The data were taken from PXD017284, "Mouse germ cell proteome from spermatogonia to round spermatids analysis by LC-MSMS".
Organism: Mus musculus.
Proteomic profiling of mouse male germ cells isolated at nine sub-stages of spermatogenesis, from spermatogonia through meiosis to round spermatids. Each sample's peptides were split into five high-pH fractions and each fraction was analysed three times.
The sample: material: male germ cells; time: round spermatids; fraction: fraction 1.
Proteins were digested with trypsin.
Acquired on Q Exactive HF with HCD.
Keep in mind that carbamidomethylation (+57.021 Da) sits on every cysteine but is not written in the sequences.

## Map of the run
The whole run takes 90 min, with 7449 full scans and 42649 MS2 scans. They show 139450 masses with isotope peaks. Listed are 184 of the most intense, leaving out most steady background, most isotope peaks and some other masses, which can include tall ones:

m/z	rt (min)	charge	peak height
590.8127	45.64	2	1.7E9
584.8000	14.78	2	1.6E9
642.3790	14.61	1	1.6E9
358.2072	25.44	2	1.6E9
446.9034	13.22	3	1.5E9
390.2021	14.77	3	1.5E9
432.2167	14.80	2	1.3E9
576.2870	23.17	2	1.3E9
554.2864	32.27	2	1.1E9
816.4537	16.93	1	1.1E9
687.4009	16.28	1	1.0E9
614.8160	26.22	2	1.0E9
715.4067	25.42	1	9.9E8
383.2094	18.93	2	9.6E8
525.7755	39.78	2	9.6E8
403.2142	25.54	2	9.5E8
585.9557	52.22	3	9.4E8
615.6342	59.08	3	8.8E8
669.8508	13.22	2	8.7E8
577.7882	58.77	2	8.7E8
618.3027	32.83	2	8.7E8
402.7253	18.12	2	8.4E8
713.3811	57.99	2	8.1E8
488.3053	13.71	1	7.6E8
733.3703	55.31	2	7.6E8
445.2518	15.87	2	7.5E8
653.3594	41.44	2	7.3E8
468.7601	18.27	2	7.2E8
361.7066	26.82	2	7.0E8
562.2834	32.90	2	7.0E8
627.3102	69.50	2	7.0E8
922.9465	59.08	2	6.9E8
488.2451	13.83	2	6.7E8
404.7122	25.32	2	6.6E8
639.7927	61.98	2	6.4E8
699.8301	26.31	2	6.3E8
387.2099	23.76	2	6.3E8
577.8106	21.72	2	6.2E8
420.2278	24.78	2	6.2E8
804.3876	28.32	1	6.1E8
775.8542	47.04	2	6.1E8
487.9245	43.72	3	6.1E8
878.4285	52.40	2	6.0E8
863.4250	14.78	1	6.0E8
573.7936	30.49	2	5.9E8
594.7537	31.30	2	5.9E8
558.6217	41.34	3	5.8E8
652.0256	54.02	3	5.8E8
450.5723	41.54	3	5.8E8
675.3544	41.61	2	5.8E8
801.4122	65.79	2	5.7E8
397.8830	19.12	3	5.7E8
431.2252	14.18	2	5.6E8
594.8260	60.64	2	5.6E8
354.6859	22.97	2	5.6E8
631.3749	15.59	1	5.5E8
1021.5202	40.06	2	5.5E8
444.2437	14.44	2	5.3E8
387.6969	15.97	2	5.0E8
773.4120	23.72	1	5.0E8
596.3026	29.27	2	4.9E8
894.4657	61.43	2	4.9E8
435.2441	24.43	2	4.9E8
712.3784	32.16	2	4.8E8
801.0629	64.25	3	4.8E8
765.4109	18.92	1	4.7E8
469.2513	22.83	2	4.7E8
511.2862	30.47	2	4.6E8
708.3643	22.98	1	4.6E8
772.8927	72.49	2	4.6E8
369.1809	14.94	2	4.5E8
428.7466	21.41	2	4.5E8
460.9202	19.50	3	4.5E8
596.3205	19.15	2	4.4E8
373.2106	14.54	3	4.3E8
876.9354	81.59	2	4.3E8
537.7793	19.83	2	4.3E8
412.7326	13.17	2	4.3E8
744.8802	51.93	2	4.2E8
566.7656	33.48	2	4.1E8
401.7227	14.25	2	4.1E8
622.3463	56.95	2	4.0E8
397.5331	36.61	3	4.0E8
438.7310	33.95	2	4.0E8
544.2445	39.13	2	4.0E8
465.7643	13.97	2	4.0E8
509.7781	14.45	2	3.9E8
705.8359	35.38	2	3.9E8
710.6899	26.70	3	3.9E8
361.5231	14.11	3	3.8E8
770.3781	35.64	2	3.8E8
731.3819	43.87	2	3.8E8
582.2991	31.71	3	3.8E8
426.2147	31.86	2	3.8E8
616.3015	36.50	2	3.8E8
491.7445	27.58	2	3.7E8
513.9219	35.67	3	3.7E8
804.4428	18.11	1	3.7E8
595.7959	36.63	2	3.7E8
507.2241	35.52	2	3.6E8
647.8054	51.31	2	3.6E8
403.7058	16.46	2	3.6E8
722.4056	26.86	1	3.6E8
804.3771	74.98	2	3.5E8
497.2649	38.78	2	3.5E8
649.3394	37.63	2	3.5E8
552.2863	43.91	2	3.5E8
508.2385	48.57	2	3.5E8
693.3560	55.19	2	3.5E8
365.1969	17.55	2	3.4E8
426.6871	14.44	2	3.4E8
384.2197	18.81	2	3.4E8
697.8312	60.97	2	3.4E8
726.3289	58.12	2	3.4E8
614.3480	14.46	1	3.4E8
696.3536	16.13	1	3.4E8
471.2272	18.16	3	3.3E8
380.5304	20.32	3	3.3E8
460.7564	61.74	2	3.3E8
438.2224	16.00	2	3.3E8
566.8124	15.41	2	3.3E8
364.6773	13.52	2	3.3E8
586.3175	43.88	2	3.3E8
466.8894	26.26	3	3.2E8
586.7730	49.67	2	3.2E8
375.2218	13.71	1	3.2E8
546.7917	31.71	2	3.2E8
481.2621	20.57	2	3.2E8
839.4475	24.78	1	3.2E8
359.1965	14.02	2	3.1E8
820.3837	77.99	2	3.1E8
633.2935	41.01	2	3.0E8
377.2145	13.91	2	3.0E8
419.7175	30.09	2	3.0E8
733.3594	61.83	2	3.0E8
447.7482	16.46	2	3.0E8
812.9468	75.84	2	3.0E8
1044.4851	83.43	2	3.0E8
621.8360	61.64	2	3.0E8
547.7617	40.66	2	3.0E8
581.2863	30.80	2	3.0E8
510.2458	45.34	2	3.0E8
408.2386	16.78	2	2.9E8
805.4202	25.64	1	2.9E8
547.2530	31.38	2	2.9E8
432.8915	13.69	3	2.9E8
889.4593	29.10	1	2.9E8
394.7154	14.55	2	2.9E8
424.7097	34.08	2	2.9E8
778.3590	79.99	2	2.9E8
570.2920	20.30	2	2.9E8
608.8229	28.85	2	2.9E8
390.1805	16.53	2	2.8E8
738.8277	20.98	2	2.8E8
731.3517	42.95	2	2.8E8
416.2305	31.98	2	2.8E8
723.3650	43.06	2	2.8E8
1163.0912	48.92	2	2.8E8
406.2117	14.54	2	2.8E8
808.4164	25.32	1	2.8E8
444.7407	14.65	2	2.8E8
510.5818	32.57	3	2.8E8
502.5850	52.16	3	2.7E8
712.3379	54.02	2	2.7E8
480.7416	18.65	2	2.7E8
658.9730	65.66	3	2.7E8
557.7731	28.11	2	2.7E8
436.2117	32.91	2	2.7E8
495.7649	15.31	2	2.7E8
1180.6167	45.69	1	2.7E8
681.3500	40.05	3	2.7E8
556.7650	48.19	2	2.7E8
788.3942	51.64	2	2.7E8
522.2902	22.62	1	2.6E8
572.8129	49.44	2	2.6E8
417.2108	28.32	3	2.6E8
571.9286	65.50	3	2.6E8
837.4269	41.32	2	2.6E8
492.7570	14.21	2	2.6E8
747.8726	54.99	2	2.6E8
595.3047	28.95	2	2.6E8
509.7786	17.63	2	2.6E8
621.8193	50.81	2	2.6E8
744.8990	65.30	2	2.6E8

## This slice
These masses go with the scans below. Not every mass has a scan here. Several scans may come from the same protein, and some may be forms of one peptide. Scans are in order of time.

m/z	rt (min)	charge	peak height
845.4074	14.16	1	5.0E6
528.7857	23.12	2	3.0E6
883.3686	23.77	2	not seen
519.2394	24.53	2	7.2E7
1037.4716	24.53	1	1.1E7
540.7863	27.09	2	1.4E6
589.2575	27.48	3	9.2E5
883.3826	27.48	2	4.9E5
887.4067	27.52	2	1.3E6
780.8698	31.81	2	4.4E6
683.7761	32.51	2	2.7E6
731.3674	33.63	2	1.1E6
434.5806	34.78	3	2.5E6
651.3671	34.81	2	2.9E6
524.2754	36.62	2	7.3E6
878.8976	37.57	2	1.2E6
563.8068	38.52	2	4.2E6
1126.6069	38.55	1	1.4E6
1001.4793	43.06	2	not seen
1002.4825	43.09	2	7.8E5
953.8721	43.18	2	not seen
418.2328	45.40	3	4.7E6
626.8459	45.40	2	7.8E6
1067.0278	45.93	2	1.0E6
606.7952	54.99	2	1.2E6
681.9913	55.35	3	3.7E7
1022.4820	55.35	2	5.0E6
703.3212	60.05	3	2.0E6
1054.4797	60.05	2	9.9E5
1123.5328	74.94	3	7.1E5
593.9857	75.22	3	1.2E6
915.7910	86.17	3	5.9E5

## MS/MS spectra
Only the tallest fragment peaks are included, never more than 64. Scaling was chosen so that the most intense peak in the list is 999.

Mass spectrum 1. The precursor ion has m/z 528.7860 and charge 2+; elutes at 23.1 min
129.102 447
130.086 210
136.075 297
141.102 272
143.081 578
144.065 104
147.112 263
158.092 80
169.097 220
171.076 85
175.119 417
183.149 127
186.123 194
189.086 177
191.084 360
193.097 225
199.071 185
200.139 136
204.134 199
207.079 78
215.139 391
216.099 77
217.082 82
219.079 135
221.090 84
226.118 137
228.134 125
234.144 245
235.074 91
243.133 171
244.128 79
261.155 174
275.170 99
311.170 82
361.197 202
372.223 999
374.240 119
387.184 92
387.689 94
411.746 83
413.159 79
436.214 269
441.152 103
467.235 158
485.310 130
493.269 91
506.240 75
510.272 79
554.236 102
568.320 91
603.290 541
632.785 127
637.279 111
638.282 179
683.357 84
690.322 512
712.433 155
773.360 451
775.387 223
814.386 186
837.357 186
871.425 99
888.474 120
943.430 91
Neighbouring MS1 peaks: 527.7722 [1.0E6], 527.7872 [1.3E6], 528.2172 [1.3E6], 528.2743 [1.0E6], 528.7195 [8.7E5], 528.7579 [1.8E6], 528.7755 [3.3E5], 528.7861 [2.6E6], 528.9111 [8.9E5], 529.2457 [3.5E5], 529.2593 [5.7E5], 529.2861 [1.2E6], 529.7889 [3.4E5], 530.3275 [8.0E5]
What each peak is: y1 147.112 | y2 204.134 | y3 275.170 | y4 372.223 | y5 485.310 | y8 712.433 | b2 217.082 | y1-H2O 129.102 | y1-NH3 130.086 | y2-H2O 186.123 | b2-H2O 199.071 | a2 189.086 | internal-PAG 226.118 | internal-GAV 228.134
Best hit: DTQGAVIPAGK
Confidence: very strong
From: Zonadhesin (Zan, O88799)

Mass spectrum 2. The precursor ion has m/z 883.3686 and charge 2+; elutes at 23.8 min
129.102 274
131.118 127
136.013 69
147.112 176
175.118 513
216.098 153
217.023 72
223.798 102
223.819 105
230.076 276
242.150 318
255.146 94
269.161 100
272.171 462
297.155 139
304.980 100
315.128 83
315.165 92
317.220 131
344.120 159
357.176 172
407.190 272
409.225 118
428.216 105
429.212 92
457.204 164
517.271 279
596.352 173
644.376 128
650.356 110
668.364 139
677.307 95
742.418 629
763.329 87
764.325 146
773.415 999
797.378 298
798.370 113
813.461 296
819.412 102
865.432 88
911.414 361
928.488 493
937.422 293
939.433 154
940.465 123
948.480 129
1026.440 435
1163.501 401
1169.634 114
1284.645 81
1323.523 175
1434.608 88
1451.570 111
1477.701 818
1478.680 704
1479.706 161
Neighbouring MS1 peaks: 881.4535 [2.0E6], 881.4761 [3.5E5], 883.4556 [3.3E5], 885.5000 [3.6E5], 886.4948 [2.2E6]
What each peak is: y1 175.118 | y5 517.271 | y6 677.307 | y7 764.325 | y8 911.414 | y9 1026.440 | y10 1163.501 | y11 1323.523 | y12 1451.570 | b3 216.098 | b4 315.165 | b4-H2O 297.155
Best hit: GGTVQCHDFSCPTGSR
Confidence: very strong
From: Zonadhesin (Zan, O88799)

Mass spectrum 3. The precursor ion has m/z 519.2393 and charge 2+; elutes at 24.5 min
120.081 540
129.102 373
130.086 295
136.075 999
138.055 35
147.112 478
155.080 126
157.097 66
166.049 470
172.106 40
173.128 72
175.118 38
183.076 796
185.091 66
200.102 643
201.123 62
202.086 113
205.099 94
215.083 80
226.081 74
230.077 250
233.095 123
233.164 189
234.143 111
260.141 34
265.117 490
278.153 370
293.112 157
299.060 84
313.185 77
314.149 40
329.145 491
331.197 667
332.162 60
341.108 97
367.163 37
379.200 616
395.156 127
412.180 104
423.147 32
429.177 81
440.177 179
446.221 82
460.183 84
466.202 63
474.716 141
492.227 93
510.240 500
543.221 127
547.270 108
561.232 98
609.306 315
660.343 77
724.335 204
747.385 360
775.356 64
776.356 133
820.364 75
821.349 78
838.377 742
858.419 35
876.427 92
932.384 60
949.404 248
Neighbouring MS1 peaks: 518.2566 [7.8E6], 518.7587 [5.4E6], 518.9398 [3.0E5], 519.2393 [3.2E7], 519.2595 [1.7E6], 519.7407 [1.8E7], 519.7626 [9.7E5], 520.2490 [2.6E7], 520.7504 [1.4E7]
What each peak is: y1 147.112 | y2 278.153 | y3 379.200 | y4 510.240 | y5 609.306 | y6 724.335 | y7 838.377 | b2 200.102 | y1-H2O 129.102 | y1-NH3 130.086 | y2-H2O 260.141 | y4-H2O 492.227 | y7-H2O 820.364 | y7-NH3 821.349 | y8-NH3 949.404 | y8-H2O^2 474.716 | b2-NH3 183.076 | a2 172.106 | internal-MT-CO 205.099 | internal-MT-H2O 215.083 | internal-ND 230.077 | internal-MT 233.095 | internal-NDV 329.145 | internal-VMT 332.162 | internal-NDVM 460.183
Best hit: AQNDVMTMK
Confidence: very strong
From: B-cell receptor-associated protein 29 (Bcap29, Q61334)

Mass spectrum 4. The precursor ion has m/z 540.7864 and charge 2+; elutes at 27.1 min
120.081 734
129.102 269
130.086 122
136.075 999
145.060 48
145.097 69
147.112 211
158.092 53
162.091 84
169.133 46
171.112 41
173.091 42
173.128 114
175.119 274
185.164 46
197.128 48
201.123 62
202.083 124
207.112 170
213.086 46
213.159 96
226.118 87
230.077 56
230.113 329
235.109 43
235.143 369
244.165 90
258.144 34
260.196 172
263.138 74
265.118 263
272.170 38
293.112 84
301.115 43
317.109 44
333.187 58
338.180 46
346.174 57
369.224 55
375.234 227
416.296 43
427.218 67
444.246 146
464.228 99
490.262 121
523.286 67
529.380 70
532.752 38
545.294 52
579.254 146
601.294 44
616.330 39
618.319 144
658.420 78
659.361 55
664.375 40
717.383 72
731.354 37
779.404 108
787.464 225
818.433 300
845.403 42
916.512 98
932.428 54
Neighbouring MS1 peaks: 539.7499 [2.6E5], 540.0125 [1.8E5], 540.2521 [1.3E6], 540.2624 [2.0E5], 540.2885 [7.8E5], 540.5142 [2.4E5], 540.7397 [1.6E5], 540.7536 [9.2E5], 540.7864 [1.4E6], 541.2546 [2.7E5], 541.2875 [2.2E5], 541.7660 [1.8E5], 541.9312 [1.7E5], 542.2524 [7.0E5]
What each peak is: y1 175.119 | y3 375.234 | y4 490.262 | y5 618.319 | y6 717.383 | y7 818.433 | b2 263.138 | y1-NH3 158.092 | y5-NH3 601.294 | b3-H2O 346.174 | a2 235.143 | immonium Y 136.075
Best hit: YVTVQN[+0.9840]TVR
Confidence: very strong
From: Acyl-coenzyme A thioesterase 9, mitochondrial (Acot9, Q9R0X4) (or a close relative)

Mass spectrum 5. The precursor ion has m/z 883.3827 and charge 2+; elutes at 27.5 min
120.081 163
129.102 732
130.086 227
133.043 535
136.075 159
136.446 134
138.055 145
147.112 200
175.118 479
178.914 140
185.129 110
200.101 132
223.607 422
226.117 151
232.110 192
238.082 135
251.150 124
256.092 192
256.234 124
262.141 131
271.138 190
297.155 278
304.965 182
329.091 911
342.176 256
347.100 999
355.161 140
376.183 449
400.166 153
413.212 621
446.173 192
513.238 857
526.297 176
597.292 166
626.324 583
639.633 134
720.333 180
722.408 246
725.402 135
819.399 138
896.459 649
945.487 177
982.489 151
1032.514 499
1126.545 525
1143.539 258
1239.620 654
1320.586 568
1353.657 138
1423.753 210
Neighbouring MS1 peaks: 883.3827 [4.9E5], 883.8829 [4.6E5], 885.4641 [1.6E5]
What each peak is: y1 147.112 | y2 262.141 | y3 376.183 | y4 513.238 | y5 626.324 | y6 725.402 | y8 945.487 | y9 1032.514 | y11 1320.586 | b3 347.100 | b4 446.173 | y1-H2O 129.102 | y1-NH3 130.086 | y10-NH3 1143.539 | b3-H2O 329.091 | internal-LH 251.150 | immonium C(cam) 133.043 | immonium Y 136.075
Best hit: EGCVCQSGYVLHNDK
Confidence: very strong
From: Zonadhesin (Zan, O88799)

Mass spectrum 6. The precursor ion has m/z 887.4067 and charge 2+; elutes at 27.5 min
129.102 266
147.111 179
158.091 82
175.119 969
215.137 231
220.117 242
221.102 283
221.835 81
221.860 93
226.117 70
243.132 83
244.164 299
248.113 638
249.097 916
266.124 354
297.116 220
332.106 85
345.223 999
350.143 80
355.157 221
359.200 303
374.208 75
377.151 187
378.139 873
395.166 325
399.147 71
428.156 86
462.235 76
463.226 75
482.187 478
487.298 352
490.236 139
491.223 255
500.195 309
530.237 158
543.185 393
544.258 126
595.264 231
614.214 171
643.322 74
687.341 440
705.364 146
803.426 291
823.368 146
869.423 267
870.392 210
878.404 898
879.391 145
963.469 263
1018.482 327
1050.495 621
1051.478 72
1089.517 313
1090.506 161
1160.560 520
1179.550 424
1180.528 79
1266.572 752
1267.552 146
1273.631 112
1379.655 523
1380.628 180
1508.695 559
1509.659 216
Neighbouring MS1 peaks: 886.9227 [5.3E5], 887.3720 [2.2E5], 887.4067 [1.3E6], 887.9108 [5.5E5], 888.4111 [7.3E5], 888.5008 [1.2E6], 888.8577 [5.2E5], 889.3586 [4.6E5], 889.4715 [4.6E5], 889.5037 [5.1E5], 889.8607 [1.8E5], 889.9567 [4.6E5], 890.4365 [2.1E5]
What each peak is: y1 175.119 | y4 487.298 | y9 963.469 | y10 1050.495 | y11 1179.550 | y12 1266.572 | y13 1379.655 | y14 1508.695 | b2 266.124 | b3 395.166 | y1-NH3 158.091 | b2-H2O 248.113 | b2-NH3 249.097 | b3-NH3 378.139 | b4-H2O 490.236 | b4-NH3 491.223 | prec-H2O^2 878.404 | internal-EL-CO 215.137 | internal-EL 243.132
Best hit: QHELSESCSASALQAR
Confidence: very strong
From: Vacuolar protein sorting-associated protein 37A (Vps37a, Q8CHS8)

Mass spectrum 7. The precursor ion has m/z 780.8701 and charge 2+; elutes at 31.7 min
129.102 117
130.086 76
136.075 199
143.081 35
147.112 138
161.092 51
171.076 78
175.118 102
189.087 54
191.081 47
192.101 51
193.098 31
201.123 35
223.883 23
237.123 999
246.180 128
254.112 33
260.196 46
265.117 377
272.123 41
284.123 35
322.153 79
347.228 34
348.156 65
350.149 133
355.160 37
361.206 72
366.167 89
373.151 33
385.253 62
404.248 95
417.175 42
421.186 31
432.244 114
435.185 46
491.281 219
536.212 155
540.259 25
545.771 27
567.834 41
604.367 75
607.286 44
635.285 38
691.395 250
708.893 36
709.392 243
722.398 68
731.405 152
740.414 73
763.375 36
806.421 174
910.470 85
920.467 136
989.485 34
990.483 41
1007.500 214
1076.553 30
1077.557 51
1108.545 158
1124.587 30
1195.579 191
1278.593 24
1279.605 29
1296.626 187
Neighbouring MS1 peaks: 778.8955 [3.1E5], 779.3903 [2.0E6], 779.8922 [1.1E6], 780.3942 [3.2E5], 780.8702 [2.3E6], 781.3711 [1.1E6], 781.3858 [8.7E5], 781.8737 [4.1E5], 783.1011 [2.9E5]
What each peak is: y1 147.112 | y2 260.196 | y3 347.228 | y4 404.248 | y5 491.281 | y6 604.367 | y7 691.395 | y8 806.421 | y9 920.467 | y10 1007.500 | y11 1108.545 | y12 1195.579 | y13 1296.626 | b2 265.117 | b3 366.167 | y1-H2O 129.102 | y1-NH3 130.086 | y10-H2O 989.485 | y11-H2O^2 545.771 | y13-NH3 1279.605 | b3-H2O 348.156 | b4-H2O 435.185 | a2 237.123 | internal-TS-CO 161.092 | internal-TS-H2O 171.076 | internal-TS 189.087 | internal-SI 201.123 | immonium Y 136.075 | y10-H2O+i 990.483
Best hit: TYTSTSNN[+0.9840]SISGSLK
Confidence: very strong
From: Protein AF-10 (Mllt10, O54826)

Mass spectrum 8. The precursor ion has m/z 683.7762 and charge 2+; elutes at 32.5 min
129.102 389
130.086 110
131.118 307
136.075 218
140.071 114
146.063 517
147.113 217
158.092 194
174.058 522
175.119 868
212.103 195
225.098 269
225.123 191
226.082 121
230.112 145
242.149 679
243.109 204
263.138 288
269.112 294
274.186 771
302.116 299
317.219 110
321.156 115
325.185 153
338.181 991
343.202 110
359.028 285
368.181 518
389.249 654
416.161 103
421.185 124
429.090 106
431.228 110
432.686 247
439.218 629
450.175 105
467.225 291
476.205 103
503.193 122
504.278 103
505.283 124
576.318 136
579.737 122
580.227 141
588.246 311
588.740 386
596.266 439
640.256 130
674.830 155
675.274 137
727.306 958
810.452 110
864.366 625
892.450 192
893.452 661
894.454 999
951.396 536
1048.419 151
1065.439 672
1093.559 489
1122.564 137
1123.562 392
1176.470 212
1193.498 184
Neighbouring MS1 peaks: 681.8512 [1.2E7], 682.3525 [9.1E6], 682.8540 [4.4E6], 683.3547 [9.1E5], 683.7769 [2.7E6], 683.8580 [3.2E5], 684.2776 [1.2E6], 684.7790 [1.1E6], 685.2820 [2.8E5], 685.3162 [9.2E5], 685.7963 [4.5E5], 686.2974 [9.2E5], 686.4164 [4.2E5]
What each peak is: y1 175.119 | y2 338.181 | y3 467.225 | y4 596.266 | y5 727.306 | y6 864.366 | y6^2 432.686 | y7 951.396 | y7^2 476.205 | y8 1065.439 | y9 1193.498 | b1 174.058 | b2 302.116 | b3 416.161 | b4 503.193 | y1-NH3 158.092 | y2-NH3 321.156 | y8-NH3 1048.419 | y9-NH3 1176.470 | y9-H2O^2 588.246 | y9-NH3^2 588.740 | a1 146.063 | internal-SH 225.098 | internal-QN 243.109 | immonium Y 136.075
Best hit: [+42.0106]-MQNSHMEEYR
Confidence: very strong
From: Pre-mRNA-processing factor 39 (Prpf39, Q8K2Z2)

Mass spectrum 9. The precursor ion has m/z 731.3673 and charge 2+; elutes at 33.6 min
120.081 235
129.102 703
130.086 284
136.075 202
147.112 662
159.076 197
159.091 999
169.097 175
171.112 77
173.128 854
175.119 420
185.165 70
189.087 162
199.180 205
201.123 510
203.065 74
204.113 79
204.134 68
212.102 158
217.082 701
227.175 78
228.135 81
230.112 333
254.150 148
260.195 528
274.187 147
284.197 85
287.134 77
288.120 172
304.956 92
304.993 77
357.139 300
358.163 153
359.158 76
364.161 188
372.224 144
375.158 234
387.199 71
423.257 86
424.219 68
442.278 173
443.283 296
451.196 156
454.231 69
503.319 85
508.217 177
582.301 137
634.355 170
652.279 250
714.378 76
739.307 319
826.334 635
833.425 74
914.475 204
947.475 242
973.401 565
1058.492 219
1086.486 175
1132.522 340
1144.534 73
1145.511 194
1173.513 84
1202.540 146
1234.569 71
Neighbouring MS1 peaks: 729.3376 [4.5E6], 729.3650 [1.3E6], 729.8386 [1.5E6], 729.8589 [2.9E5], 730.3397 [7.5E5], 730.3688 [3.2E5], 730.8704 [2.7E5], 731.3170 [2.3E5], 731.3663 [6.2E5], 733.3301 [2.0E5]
What each peak is: y1 147.112 | y2 260.195 | y4 503.319 | y7 833.425 | y8 947.475 | b2 201.123 | b3 387.199 | b10 1202.540 | y1-H2O 129.102 | y1-NH3 130.086 | a2 173.128 | immonium W 159.091
Best hit: SLWQNSQDKDLK
Confidence: very strong
From: RIKEN cDNA 4933424G06 gene (4933424G06Rik, A0A140LIP3)

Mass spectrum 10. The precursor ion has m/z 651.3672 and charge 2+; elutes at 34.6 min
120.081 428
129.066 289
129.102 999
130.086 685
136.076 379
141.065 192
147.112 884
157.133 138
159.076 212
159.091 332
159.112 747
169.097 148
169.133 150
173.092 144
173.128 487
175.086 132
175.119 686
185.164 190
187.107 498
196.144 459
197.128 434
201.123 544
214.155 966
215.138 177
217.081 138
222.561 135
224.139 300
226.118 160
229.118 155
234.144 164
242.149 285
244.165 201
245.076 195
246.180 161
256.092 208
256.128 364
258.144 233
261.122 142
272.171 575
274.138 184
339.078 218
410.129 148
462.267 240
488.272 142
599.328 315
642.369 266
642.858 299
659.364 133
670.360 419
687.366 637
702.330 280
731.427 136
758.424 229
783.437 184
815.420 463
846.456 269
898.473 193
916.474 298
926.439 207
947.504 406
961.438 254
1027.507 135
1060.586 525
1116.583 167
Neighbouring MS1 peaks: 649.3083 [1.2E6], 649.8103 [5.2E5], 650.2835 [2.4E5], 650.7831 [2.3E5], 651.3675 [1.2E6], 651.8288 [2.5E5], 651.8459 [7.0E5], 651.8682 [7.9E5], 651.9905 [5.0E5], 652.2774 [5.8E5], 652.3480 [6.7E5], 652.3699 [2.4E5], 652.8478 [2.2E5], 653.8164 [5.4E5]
What each peak is: y1 147.112 | y2 246.180 | y6 731.427 | y7 846.456 | y8 947.504 | y9 1060.586 | b2 242.149 | y1-H2O 129.102 | y1-NH3 130.086 | b2-H2O 224.139 | b8-NH3 926.439 | a2 214.155 | prec-H2O^2 642.369 | prec-NH3^2 642.858
Best hit: QIITDKEDLVK
Confidence: very strong
From: Vacuolar protein sorting-associated protein 37A (Vps37a, Q8CHS8)

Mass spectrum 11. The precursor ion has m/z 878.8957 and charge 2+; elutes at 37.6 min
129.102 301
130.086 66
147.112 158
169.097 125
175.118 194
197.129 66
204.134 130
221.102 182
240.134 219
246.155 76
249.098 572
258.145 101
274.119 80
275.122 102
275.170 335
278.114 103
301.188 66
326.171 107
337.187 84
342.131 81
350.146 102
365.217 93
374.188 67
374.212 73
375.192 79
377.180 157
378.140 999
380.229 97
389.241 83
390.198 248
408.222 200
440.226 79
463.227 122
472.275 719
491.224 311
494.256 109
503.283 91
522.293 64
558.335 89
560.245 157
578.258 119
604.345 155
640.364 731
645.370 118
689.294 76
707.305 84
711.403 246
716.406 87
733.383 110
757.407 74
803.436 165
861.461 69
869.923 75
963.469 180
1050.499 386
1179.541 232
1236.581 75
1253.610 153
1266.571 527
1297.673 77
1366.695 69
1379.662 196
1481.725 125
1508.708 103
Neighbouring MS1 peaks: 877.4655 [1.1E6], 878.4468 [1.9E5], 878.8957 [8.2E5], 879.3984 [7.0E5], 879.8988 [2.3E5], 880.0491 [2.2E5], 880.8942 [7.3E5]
Relative to scan 6, the neutral mass is about 17.02 Da lighter. Recurring here: that scan's y1, y9, y10, y11, y12, y13 and y14. Moved by the same mass: scan 6's b2 to 249.098, b3 to 378.140.
What each peak is: y1 175.118 | y2 246.155 | y3 374.212 | y5 558.335 | y6 645.370 | y7 716.406 | y8 803.436 | y9 963.469 | y10 1050.499 | y11 1179.541 | y12 1266.571 | y13 1379.662 | y14 1508.708 | b2 249.098 | b3 378.140 | b4 491.224 | b5 578.258 | b6 707.305 | b5-H2O 560.245 | b6-H2O 689.294 | a2 221.102 | a3 350.146 | a4 463.227
Best hit: [-17.0265]-QHELSESCSASALQAR
Confidence: very strong
From: Vacuolar protein sorting-associated protein 37A (Vps37a, Q8CHS8)

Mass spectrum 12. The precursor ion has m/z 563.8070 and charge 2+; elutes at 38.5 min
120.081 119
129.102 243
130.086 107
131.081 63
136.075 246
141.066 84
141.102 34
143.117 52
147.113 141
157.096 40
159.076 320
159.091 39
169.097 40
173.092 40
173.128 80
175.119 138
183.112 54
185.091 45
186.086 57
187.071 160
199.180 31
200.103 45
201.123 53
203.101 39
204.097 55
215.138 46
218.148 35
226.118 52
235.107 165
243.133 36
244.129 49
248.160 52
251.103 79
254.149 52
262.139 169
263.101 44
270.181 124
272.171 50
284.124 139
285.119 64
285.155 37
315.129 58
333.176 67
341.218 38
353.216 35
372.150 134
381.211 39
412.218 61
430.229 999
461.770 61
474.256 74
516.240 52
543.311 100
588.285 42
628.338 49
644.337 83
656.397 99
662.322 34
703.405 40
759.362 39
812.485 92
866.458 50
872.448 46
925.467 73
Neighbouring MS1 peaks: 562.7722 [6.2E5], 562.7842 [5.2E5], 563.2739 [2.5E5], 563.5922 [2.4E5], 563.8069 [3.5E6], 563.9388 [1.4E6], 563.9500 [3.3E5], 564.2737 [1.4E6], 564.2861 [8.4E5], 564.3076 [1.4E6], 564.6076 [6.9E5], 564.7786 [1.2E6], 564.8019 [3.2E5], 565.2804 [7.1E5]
What each peak is: y1 147.113 | y2 262.139 | y3 333.176 | y4 430.229 | y5 543.311 | y6 656.397 | y8 812.485 | b2 187.071 | b3 315.129 | b4 372.150 | y1-H2O 129.102 | y1-NH3 130.086 | y2-H2O 244.129 | y4-H2O 412.218 | y9-H2O^2 461.770 | a2 159.076 | internal-PA-CO 141.102 | internal-GV 157.096 | internal-PA 169.097 | internal-QG 186.086 | internal-AQ 200.103 | internal-GVL 270.181 | internal-PAD 284.124 | internal-QGV 285.155
Best hit: DAQGVLIPADK
Confidence: very strong
From: Zonadhesin (Zan, O88799)

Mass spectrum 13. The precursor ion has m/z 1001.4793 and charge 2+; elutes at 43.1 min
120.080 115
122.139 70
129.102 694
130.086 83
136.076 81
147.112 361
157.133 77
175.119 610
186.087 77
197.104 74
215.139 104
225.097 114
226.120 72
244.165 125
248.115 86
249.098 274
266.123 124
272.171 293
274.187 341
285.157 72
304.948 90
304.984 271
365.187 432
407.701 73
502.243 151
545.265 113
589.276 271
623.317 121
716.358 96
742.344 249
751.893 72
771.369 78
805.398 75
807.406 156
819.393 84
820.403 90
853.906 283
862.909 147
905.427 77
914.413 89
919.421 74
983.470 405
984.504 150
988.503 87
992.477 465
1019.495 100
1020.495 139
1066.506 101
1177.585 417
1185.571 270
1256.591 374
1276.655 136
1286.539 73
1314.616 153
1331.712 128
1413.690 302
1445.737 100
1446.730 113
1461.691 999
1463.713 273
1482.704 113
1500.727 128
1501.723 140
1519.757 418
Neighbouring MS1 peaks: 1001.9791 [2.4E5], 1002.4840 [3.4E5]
What each peak is: y1 147.112 | y3 365.187 | y4 502.243 | y5 589.276 | y14^2 807.406 | b5 545.265 | b11 1185.571 | b12 1314.616 | b13 1413.690 | b14 1500.727 | b15^2 819.393 | b16^2 862.909 | y1-H2O 129.102 | y1-NH3 130.086 | y8-H2O 914.413 | b14-H2O 1482.704 | b14-NH3^2 742.344 | b16-H2O^2 853.906 | b17-H2O^2 919.421 | prec-H2O^2 992.477 | b14+i 1501.723
Best hit: VSSDRPVSLEDEVSHSMK
Confidence: very strong
From: Protein AF-10 (Mllt10, O54826)

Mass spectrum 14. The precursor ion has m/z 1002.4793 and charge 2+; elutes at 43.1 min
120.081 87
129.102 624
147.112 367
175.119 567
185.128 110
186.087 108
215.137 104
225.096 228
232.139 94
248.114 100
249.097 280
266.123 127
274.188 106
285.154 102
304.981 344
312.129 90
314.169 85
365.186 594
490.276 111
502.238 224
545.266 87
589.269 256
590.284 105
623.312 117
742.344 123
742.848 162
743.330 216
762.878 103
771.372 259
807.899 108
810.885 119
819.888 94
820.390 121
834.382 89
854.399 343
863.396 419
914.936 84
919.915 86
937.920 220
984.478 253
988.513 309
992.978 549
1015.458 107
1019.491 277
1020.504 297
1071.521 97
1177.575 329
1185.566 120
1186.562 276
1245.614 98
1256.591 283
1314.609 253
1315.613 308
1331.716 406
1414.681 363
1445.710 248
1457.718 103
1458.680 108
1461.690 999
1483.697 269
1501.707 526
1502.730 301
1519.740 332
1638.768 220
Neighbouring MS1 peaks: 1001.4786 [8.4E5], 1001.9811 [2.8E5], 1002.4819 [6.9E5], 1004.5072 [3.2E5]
What each peak is: y1 147.112 | y3 365.186 | y4 502.238 | y5 589.269 | y13 1457.718 | b5 545.266 | b11 1185.566 | b12 1314.609 | y1-H2O 129.102 | b14-NH3 1483.697 | b14-NH3^2 742.344 | b15-NH3^2 810.885 | b16-NH3^2 854.399 | b17-NH3^2 919.915 | prec-NH3^2 992.978 | internal-SHS 312.129 | b14-NH3^2+i 742.848 | b11+i 1186.562 | b12+i 1315.613
Best hit: VSSDRPVSLEDEVSHSMK with an M+2 precursor
Confidence: strong
From: Protein AF-10 (Mllt10, O54826)

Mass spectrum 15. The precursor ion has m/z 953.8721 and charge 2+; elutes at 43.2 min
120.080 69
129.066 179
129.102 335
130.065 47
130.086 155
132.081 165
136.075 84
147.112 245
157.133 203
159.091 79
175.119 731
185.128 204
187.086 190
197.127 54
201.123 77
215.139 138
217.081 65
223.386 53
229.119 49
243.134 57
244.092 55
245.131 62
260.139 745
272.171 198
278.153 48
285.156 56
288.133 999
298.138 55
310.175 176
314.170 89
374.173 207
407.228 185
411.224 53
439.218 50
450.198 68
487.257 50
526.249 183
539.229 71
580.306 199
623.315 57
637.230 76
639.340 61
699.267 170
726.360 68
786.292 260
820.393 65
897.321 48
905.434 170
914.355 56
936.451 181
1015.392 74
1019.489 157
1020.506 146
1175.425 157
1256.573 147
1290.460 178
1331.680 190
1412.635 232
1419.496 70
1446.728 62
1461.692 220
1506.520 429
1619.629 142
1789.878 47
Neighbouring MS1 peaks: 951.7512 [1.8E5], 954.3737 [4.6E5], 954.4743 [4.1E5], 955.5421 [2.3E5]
What each peak is: y1 147.112 | y2 278.153 | y4 539.229 | y5 699.267 | y6 786.292 | y7 914.355 | y8 1015.392 | y9 1175.425 | y10 1290.460 | y11 1419.496 | y12 1506.520 | y13 1619.629 | b2 288.133 | y1-H2O 129.102 | y1-NH3 130.086 | y7-NH3 897.321 | y10-NH3^2 637.230 | a2 260.139 | immonium W 159.091
Best hit: TWISEDCTQSCTCMK
Confidence: very strong
From: Zonadhesin (Zan, O88799)

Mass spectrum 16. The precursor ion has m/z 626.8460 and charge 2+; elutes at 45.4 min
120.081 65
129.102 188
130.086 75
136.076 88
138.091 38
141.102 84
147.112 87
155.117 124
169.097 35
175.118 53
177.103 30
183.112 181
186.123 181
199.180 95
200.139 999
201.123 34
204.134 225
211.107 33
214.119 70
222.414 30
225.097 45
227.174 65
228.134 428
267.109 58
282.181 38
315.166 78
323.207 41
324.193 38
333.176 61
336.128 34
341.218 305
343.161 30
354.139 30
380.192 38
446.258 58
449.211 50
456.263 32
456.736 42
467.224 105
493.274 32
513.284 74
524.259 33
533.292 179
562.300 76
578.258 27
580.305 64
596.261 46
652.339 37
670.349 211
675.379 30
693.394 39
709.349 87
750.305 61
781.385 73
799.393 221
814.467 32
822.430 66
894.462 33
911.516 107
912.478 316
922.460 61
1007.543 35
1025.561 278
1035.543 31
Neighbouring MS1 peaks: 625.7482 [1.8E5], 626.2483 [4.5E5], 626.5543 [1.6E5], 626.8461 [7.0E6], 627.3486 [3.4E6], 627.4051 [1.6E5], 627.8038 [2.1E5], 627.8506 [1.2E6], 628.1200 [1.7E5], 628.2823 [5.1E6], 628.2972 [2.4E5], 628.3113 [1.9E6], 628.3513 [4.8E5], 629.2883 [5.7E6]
What each peak is: y1 147.112 | y2 204.134 | y3 333.176 | y4 446.258 | y5 533.292 | y6 670.349 | y7 799.393 | y8 912.478 | y9 1025.561 | y9^2 513.284 | b2 228.134 | b3 341.218 | y1-H2O 129.102 | y1-NH3 130.086 | y2-H2O 186.123 | y3-H2O 315.166 | y6-H2O 652.339 | y7-H2O 781.385 | y8-H2O 894.462 | y9-H2O 1007.543 | b2-NH3 211.107 | b3-H2O 323.207 | b3-NH3 324.193 | a2 200.139 | internal-SL-H2O 183.112 | internal-LL-CO 199.180 | internal-SL 201.123 | internal-HS 225.097 | internal-LL 227.174 | internal-EH 267.109 | internal-EHS-H2O 336.128 | internal-EHS 354.139 | internal-LEH 380.192 | internal-LEHS 467.224 | internal-LLEH 493.274
Best hit: NLLLEHSLEGK
Confidence: very strong
From: Vacuolar protein sorting-associated protein 37A (Vps37a, Q8CHS8)

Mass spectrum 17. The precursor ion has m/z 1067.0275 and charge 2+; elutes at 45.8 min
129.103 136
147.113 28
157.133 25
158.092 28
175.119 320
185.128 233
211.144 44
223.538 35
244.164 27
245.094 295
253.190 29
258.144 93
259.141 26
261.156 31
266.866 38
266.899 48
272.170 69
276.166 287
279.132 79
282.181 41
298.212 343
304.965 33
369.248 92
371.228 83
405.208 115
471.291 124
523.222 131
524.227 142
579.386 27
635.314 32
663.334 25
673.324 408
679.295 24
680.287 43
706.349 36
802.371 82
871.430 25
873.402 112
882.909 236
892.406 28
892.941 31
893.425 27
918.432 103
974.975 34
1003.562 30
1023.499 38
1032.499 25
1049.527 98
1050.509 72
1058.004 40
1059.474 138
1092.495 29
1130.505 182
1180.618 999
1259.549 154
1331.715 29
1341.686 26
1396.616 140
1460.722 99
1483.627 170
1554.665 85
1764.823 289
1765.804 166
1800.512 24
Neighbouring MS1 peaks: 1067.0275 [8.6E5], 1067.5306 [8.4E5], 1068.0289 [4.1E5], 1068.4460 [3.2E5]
What each peak is: y1 175.119 | y6 673.324 | y7 802.371 | y8 873.402 | y10 1059.474 | y11 1130.505 | y12 1259.549 | y13 1396.616 | y14 1483.627 | y15 1554.665 | y17 1764.823 | y17^2 882.909 | y18^2 918.432 | y19^2 974.975 | b2 185.128 | b3 298.212 | b4 369.248 | b6 579.386 | b10 1003.562 | b14 1331.715 | b15 1460.722 | y1-NH3 158.092 | a2 157.133 | internal-PL 211.144 | internal-LAP 282.181 | internal-PLASHE 635.314
Best hit: ALLAPLASHEAGEAEPGSQER
Confidence: very strong
From: Kinesin light chain 2 (Klc2, O88448)

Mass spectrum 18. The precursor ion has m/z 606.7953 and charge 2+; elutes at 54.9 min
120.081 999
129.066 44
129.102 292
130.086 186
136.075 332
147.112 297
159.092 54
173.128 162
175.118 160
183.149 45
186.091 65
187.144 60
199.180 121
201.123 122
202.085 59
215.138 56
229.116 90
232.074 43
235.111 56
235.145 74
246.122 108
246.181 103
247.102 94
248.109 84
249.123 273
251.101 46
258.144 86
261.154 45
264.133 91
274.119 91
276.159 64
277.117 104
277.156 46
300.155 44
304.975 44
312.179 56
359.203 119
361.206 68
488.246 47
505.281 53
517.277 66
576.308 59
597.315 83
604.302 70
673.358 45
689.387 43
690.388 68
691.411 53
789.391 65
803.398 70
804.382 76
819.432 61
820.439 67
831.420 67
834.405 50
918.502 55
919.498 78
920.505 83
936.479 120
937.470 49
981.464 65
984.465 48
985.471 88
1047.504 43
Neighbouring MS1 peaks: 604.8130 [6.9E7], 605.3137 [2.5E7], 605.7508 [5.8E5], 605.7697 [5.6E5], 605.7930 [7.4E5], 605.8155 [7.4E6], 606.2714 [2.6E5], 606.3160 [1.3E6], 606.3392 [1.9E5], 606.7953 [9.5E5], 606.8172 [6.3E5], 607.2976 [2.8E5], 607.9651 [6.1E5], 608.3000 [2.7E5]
What each peak is: y1 147.112 | y2 246.181 | y3 361.206 | y8 936.479 | b2 277.117 | y1-H2O 129.102 | y1-NH3 130.086 | y6-H2O^2 359.203 | y9-H2O 1047.504 | a2 249.123 | immonium F 120.081
Best hit: FESNNFLDVK
Confidence: strong
From: Zonadhesin (Zan, O88799)

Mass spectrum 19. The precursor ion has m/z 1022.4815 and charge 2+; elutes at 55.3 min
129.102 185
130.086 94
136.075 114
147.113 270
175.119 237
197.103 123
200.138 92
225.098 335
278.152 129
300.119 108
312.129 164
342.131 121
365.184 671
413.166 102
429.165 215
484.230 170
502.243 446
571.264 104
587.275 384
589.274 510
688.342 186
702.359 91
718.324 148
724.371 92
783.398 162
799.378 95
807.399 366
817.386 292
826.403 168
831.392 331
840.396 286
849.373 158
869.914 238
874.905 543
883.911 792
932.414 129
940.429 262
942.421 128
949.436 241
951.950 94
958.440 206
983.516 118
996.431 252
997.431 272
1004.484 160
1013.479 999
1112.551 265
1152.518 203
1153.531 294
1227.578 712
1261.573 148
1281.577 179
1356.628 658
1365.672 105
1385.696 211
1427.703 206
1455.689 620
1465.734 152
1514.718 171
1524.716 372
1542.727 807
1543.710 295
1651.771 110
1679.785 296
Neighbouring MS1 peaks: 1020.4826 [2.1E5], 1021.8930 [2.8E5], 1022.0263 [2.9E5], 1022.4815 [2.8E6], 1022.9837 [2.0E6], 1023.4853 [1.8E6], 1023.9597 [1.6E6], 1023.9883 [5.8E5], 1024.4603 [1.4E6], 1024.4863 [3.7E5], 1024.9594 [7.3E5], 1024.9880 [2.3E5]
Relative to scan 13, this peptide measures about 42.00 Da heavier. The peaks in common include scan 13's y1, y3, y4, y5 and y14^2. Shifted by that mass: that scan's b5 to 587.275, b11 to 1227.578, b12 to 1356.628, b13 to 1455.689, b14 to 1542.727.
What each peak is: y1 147.113 | y2 278.152 | y3 365.184 | y4 502.243 | y5 589.274 | y6 688.342 | y7 817.386 | y8 932.414 | y11 1261.573 | y14^2 807.399 | y17^2 951.950 | b5 587.275 | b7 783.398 | b9 983.516 | b10 1112.551 | b11 1227.578 | b12 1356.628 | b13 1455.689 | b14 1542.727 | b15 1679.785 | b15^2 840.396 | b16^2 883.911 | b17^2 949.436 | y1-H2O 129.102 | y1-NH3 130.086 | y4-H2O 484.230 | y5-H2O 571.264 | y7-H2O 799.378 | b4-H2O 413.166 | b14-H2O 1524.716 | b15-H2O^2 831.392 | b16-H2O^2 874.905 | b17-H2O^2 940.429 | a13 1427.703 | prec-H2O^2 1013.479 | internal-SH-CO 197.103 | internal-SH 225.098 | internal-SHS 312.129
Best hit: [+42.0106]-VSSDRPVSLEDEVSHSMK
Confidence: very strong
From: Protein AF-10 (Mllt10, O54826)

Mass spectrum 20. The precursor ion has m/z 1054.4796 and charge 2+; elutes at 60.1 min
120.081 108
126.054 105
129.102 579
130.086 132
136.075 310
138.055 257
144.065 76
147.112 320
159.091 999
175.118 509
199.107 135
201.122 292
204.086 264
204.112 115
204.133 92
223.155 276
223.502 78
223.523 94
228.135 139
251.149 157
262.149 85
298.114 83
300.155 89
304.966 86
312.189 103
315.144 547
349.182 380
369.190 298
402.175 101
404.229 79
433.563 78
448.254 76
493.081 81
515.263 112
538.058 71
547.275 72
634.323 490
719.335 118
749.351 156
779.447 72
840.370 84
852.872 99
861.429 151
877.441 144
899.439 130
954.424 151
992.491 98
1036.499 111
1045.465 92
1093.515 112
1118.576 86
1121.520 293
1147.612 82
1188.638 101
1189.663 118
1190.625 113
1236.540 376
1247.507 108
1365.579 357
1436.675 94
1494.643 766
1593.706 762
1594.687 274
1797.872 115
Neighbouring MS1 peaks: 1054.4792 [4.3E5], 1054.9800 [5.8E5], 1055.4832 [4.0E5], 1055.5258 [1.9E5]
What each peak is: y1 175.118 | y2 262.149 | y3 349.182 | y4 448.254 | y5 634.323 | y6 749.351 | y7 877.441 | y8 992.491 | y9 1121.520 | y10 1236.540 | y11 1365.579 | y12 1494.643 | y13 1593.706 | y15^2 954.424 | b2 201.122 | b4 515.263 | y14-NH3^2 852.872 | b3-H2O 369.190 | prec-H2O^2 1045.465 | internal-QV 228.135 | internal-WQ 315.144 | internal-SWQ 402.175 | immonium W 159.091
Best hit: LSWQVEEDEDKDWVSSR
Confidence: very strong
From: Zonadhesin (Zan, O88799)

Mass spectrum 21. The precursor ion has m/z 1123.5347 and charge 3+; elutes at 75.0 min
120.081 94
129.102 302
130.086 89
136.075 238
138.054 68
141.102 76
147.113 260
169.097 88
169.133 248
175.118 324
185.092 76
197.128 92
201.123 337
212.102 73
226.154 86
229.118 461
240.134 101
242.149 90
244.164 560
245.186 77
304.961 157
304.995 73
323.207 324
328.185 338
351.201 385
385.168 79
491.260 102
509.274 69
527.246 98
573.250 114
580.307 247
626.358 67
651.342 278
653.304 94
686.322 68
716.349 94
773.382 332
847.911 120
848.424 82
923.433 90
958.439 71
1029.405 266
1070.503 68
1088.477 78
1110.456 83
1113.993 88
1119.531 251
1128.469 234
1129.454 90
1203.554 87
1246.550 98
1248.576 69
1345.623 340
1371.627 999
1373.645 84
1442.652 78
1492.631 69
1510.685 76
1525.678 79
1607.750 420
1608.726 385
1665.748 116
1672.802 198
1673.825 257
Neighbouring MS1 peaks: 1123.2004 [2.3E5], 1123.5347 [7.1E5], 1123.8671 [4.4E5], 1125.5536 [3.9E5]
What each peak is: y1 147.113 | y2 244.164 | y6 716.349 | y11 1203.554 | y13 1371.627 | y13^2 686.322 | y14 1442.652 | b2 242.149 | b6 626.358 | b7 773.382 | b12 1246.550 | b13 1345.623 | y1-H2O 129.102 | y1-NH3 130.086 | y2-H2O 226.154 | internal-AAP 240.134 | internal-VPGP 351.201 | internal-PASE 385.168 | internal-PGPVSA 509.274 | internal-PASEAA 527.246 | internal-PMGGMV 573.250
Best hit: IQDVGLM[+15.9949]PMGGMVPGPVSAAAPASEAAEEEDVPK with an M+2 precursor
Confidence: strong
From: Large ribosomal subunit protein bL12m (Mrpl12, Q9DB15)

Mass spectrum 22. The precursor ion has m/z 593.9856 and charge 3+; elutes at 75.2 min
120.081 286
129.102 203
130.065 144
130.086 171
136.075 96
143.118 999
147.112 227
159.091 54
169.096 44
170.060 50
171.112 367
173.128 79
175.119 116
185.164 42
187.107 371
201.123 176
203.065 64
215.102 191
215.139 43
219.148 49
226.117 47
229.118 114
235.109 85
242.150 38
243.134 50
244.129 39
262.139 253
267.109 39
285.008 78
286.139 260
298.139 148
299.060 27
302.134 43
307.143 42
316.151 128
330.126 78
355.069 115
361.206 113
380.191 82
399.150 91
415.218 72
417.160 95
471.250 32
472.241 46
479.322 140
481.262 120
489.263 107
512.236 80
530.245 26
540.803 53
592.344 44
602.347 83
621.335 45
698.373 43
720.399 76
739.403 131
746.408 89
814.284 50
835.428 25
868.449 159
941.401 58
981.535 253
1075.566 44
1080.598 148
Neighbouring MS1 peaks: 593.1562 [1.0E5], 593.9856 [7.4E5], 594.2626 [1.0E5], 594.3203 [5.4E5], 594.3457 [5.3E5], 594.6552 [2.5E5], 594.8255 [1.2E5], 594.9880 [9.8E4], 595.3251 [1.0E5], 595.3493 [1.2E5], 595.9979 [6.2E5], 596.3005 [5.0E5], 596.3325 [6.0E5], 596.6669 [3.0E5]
What each peak is: y1 147.112 | y2 262.139 | y3 361.206 | y4 489.263 | y5 602.347 | y6 739.403 | y7 868.449 | y8 981.535 | y9 1080.598 | y9^2 540.803 | y12^2 698.373 | b2 171.112 | b3 286.139 | y1-H2O 129.102 | y1-NH3 130.086 | y2-H2O 244.129 | y4-NH3 472.241 | a2 143.118 | internal-SL-CO 173.128 | internal-DV-CO 187.107 | internal-SL 201.123 | internal-DS 203.065 | internal-DV 215.102 | internal-IE-CO 215.139 | internal-LD 229.118 | internal-IQ 242.150 | internal-IE 243.134 | internal-EH 267.109 | internal-DSL-H2O 298.139 | internal-VDS 302.134 | internal-DSL 316.151 | internal-DVD 330.126 | internal-IEH 380.191 | internal-VDSL 415.218 | internal-DVDS 417.160
Best hit: GLDVDSLVIEHIQVN[+0.9840]K
Confidence: very strong
From: Large ribosomal subunit protein uL22 (Rpl17, Q9CPR4)

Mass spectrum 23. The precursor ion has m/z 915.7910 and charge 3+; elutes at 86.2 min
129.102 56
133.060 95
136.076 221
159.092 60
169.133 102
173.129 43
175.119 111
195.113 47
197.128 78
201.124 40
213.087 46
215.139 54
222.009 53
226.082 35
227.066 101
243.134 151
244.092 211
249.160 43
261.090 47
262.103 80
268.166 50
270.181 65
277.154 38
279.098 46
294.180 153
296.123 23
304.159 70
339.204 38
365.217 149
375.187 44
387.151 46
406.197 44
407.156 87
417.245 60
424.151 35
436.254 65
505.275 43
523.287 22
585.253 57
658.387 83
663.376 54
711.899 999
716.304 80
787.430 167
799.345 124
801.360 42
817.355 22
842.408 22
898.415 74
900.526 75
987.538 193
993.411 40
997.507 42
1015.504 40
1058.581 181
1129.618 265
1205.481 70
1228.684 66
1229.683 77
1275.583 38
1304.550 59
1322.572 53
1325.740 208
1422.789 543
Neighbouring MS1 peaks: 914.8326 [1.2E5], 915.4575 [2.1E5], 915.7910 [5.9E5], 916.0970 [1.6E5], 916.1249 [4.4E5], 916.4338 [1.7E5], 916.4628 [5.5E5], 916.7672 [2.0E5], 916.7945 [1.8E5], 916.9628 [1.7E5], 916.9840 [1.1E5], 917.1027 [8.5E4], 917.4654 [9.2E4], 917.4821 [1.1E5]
What each peak is: y1 175.119 | y2 304.159 | y3 417.245 | y5 658.387 | y6 787.430 | y8 987.538 | y9 1058.581 | y10 1129.618 | y11 1228.684 | y12 1325.740 | y12^2 663.376 | y13 1422.789 | y13^2 711.899 | b2 279.098 | b3 407.156 | b9 993.411 | b12 1322.572 | b2-H2O 261.090 | b11-H2O 1205.481 | b12-H2O 1304.550 | internal-VP-CO 169.133 | internal-SL-CO 173.129 | internal-PP 195.113 | internal-VP 197.128 | internal-SL 201.124 | internal-LE-CO 215.139 | internal-LE 243.134 | internal-DQ 244.092 | internal-PVA 268.166 | internal-VPP 294.180 | internal-PVAA 339.204 | internal-PPVA 365.217 | internal-PSN[+0.9840]S 387.151 | internal-PPVAA 436.254 | internal-PPVAAS 523.287 | immonium Y 136.076 | y11+i 1229.683
Best hit: YDQPSN[+0.9840]SSLETVPPVAASIEQLLER with an M+1 precursor
Confidence: strong
From: Protein AF-10 (Mllt10, O54826)

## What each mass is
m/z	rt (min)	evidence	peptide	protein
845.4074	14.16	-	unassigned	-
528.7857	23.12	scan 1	DTQGAVIPAGK	Zan
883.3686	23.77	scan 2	GGTVQCHDFSCPTGSR	Zan
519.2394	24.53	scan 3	AQNDVMTMK	Bcap29
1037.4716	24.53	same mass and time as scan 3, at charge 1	AQNDVMTMK	Bcap29
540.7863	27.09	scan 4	YVTVQN[+0.9840]TVR	Acot9 (or a close relative)
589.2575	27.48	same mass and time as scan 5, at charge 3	EGCVCQSGYVLHNDK	Zan
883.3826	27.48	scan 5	EGCVCQSGYVLHNDK	Zan
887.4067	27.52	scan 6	QHELSESCSASALQAR	Vps37a
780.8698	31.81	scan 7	TYTSTSNN[+0.9840]SISGSLK	Mllt10
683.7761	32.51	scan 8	[+42.0106]-MQNSHMEEYR	Prpf39
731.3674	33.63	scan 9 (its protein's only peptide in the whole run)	SLWQNSQDKDLK	RIKEN cDNA 4933424G06 gene (A0A140LIP3) (rests on one peptide)
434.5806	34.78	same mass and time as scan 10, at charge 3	QIITDKEDLVK	Vps37a
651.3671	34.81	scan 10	QIITDKEDLVK	Vps37a
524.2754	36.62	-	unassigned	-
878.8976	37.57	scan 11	[-17.0265]-QHELSESCSASALQAR	Vps37a
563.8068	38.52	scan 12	DAQGVLIPADK	Zan
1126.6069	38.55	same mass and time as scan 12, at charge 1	DAQGVLIPADK	Zan
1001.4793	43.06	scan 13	VSSDRPVSLEDEVSHSMK	Mllt10
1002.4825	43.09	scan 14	VSSDRPVSLEDEVSHSMK with an M+2 precursor	Mllt10
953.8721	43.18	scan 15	TWISEDCTQSCTCMK	Zan
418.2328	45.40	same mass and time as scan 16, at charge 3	NLLLEHSLEGK	Vps37a
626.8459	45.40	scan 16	NLLLEHSLEGK	Vps37a
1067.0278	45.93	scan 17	ALLAPLASHEAGEAEPGSQER	Klc2
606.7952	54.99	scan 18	FESNNFLDVK	Zan
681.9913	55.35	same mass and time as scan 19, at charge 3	[+42.0106]-VSSDRPVSLEDEVSHSMK	Mllt10
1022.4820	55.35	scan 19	[+42.0106]-VSSDRPVSLEDEVSHSMK	Mllt10
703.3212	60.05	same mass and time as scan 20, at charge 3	LSWQVEEDEDKDWVSSR	Zan
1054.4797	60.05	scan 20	LSWQVEEDEDKDWVSSR	Zan
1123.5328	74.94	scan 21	IQDVGLM[+15.9949]PMGGMVPGPVSAAAPASEAAEEEDVPK with an M+2 precursor	Mrpl12
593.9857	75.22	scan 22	GLDVDSLVIEHIQVN[+0.9840]K	Rpl17
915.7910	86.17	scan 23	YDQPSN[+0.9840]SSLETVPPVAASIEQLLER with an M+1 precursor	Mllt10

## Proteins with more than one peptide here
- Scans 1, 2, 5, 12, 15, 18 and 20: 7 peptides of Zonadhesin (Zan, O88799). These scans cover residues 1444-1460, 2178-2187, 2413-2427, 2642-2652, 3097-3111, 3839-3849 and 4591-4606 of its 5376 residues.
- Scans 6, 10, 11 and 16: 3 peptides of Vacuolar protein sorting-associated protein 37A (Vps37a, Q8CHS8). These scans cover residues 264-274, 283-293 and 318-333 of its 397 residues.
- Scans 7, 13, 14, 19 and 23: 3 peptides of Protein AF-10 (Mllt10, O54826). These scans cover residues 2-19, 266-280 and 700-724 of its 1068 residues.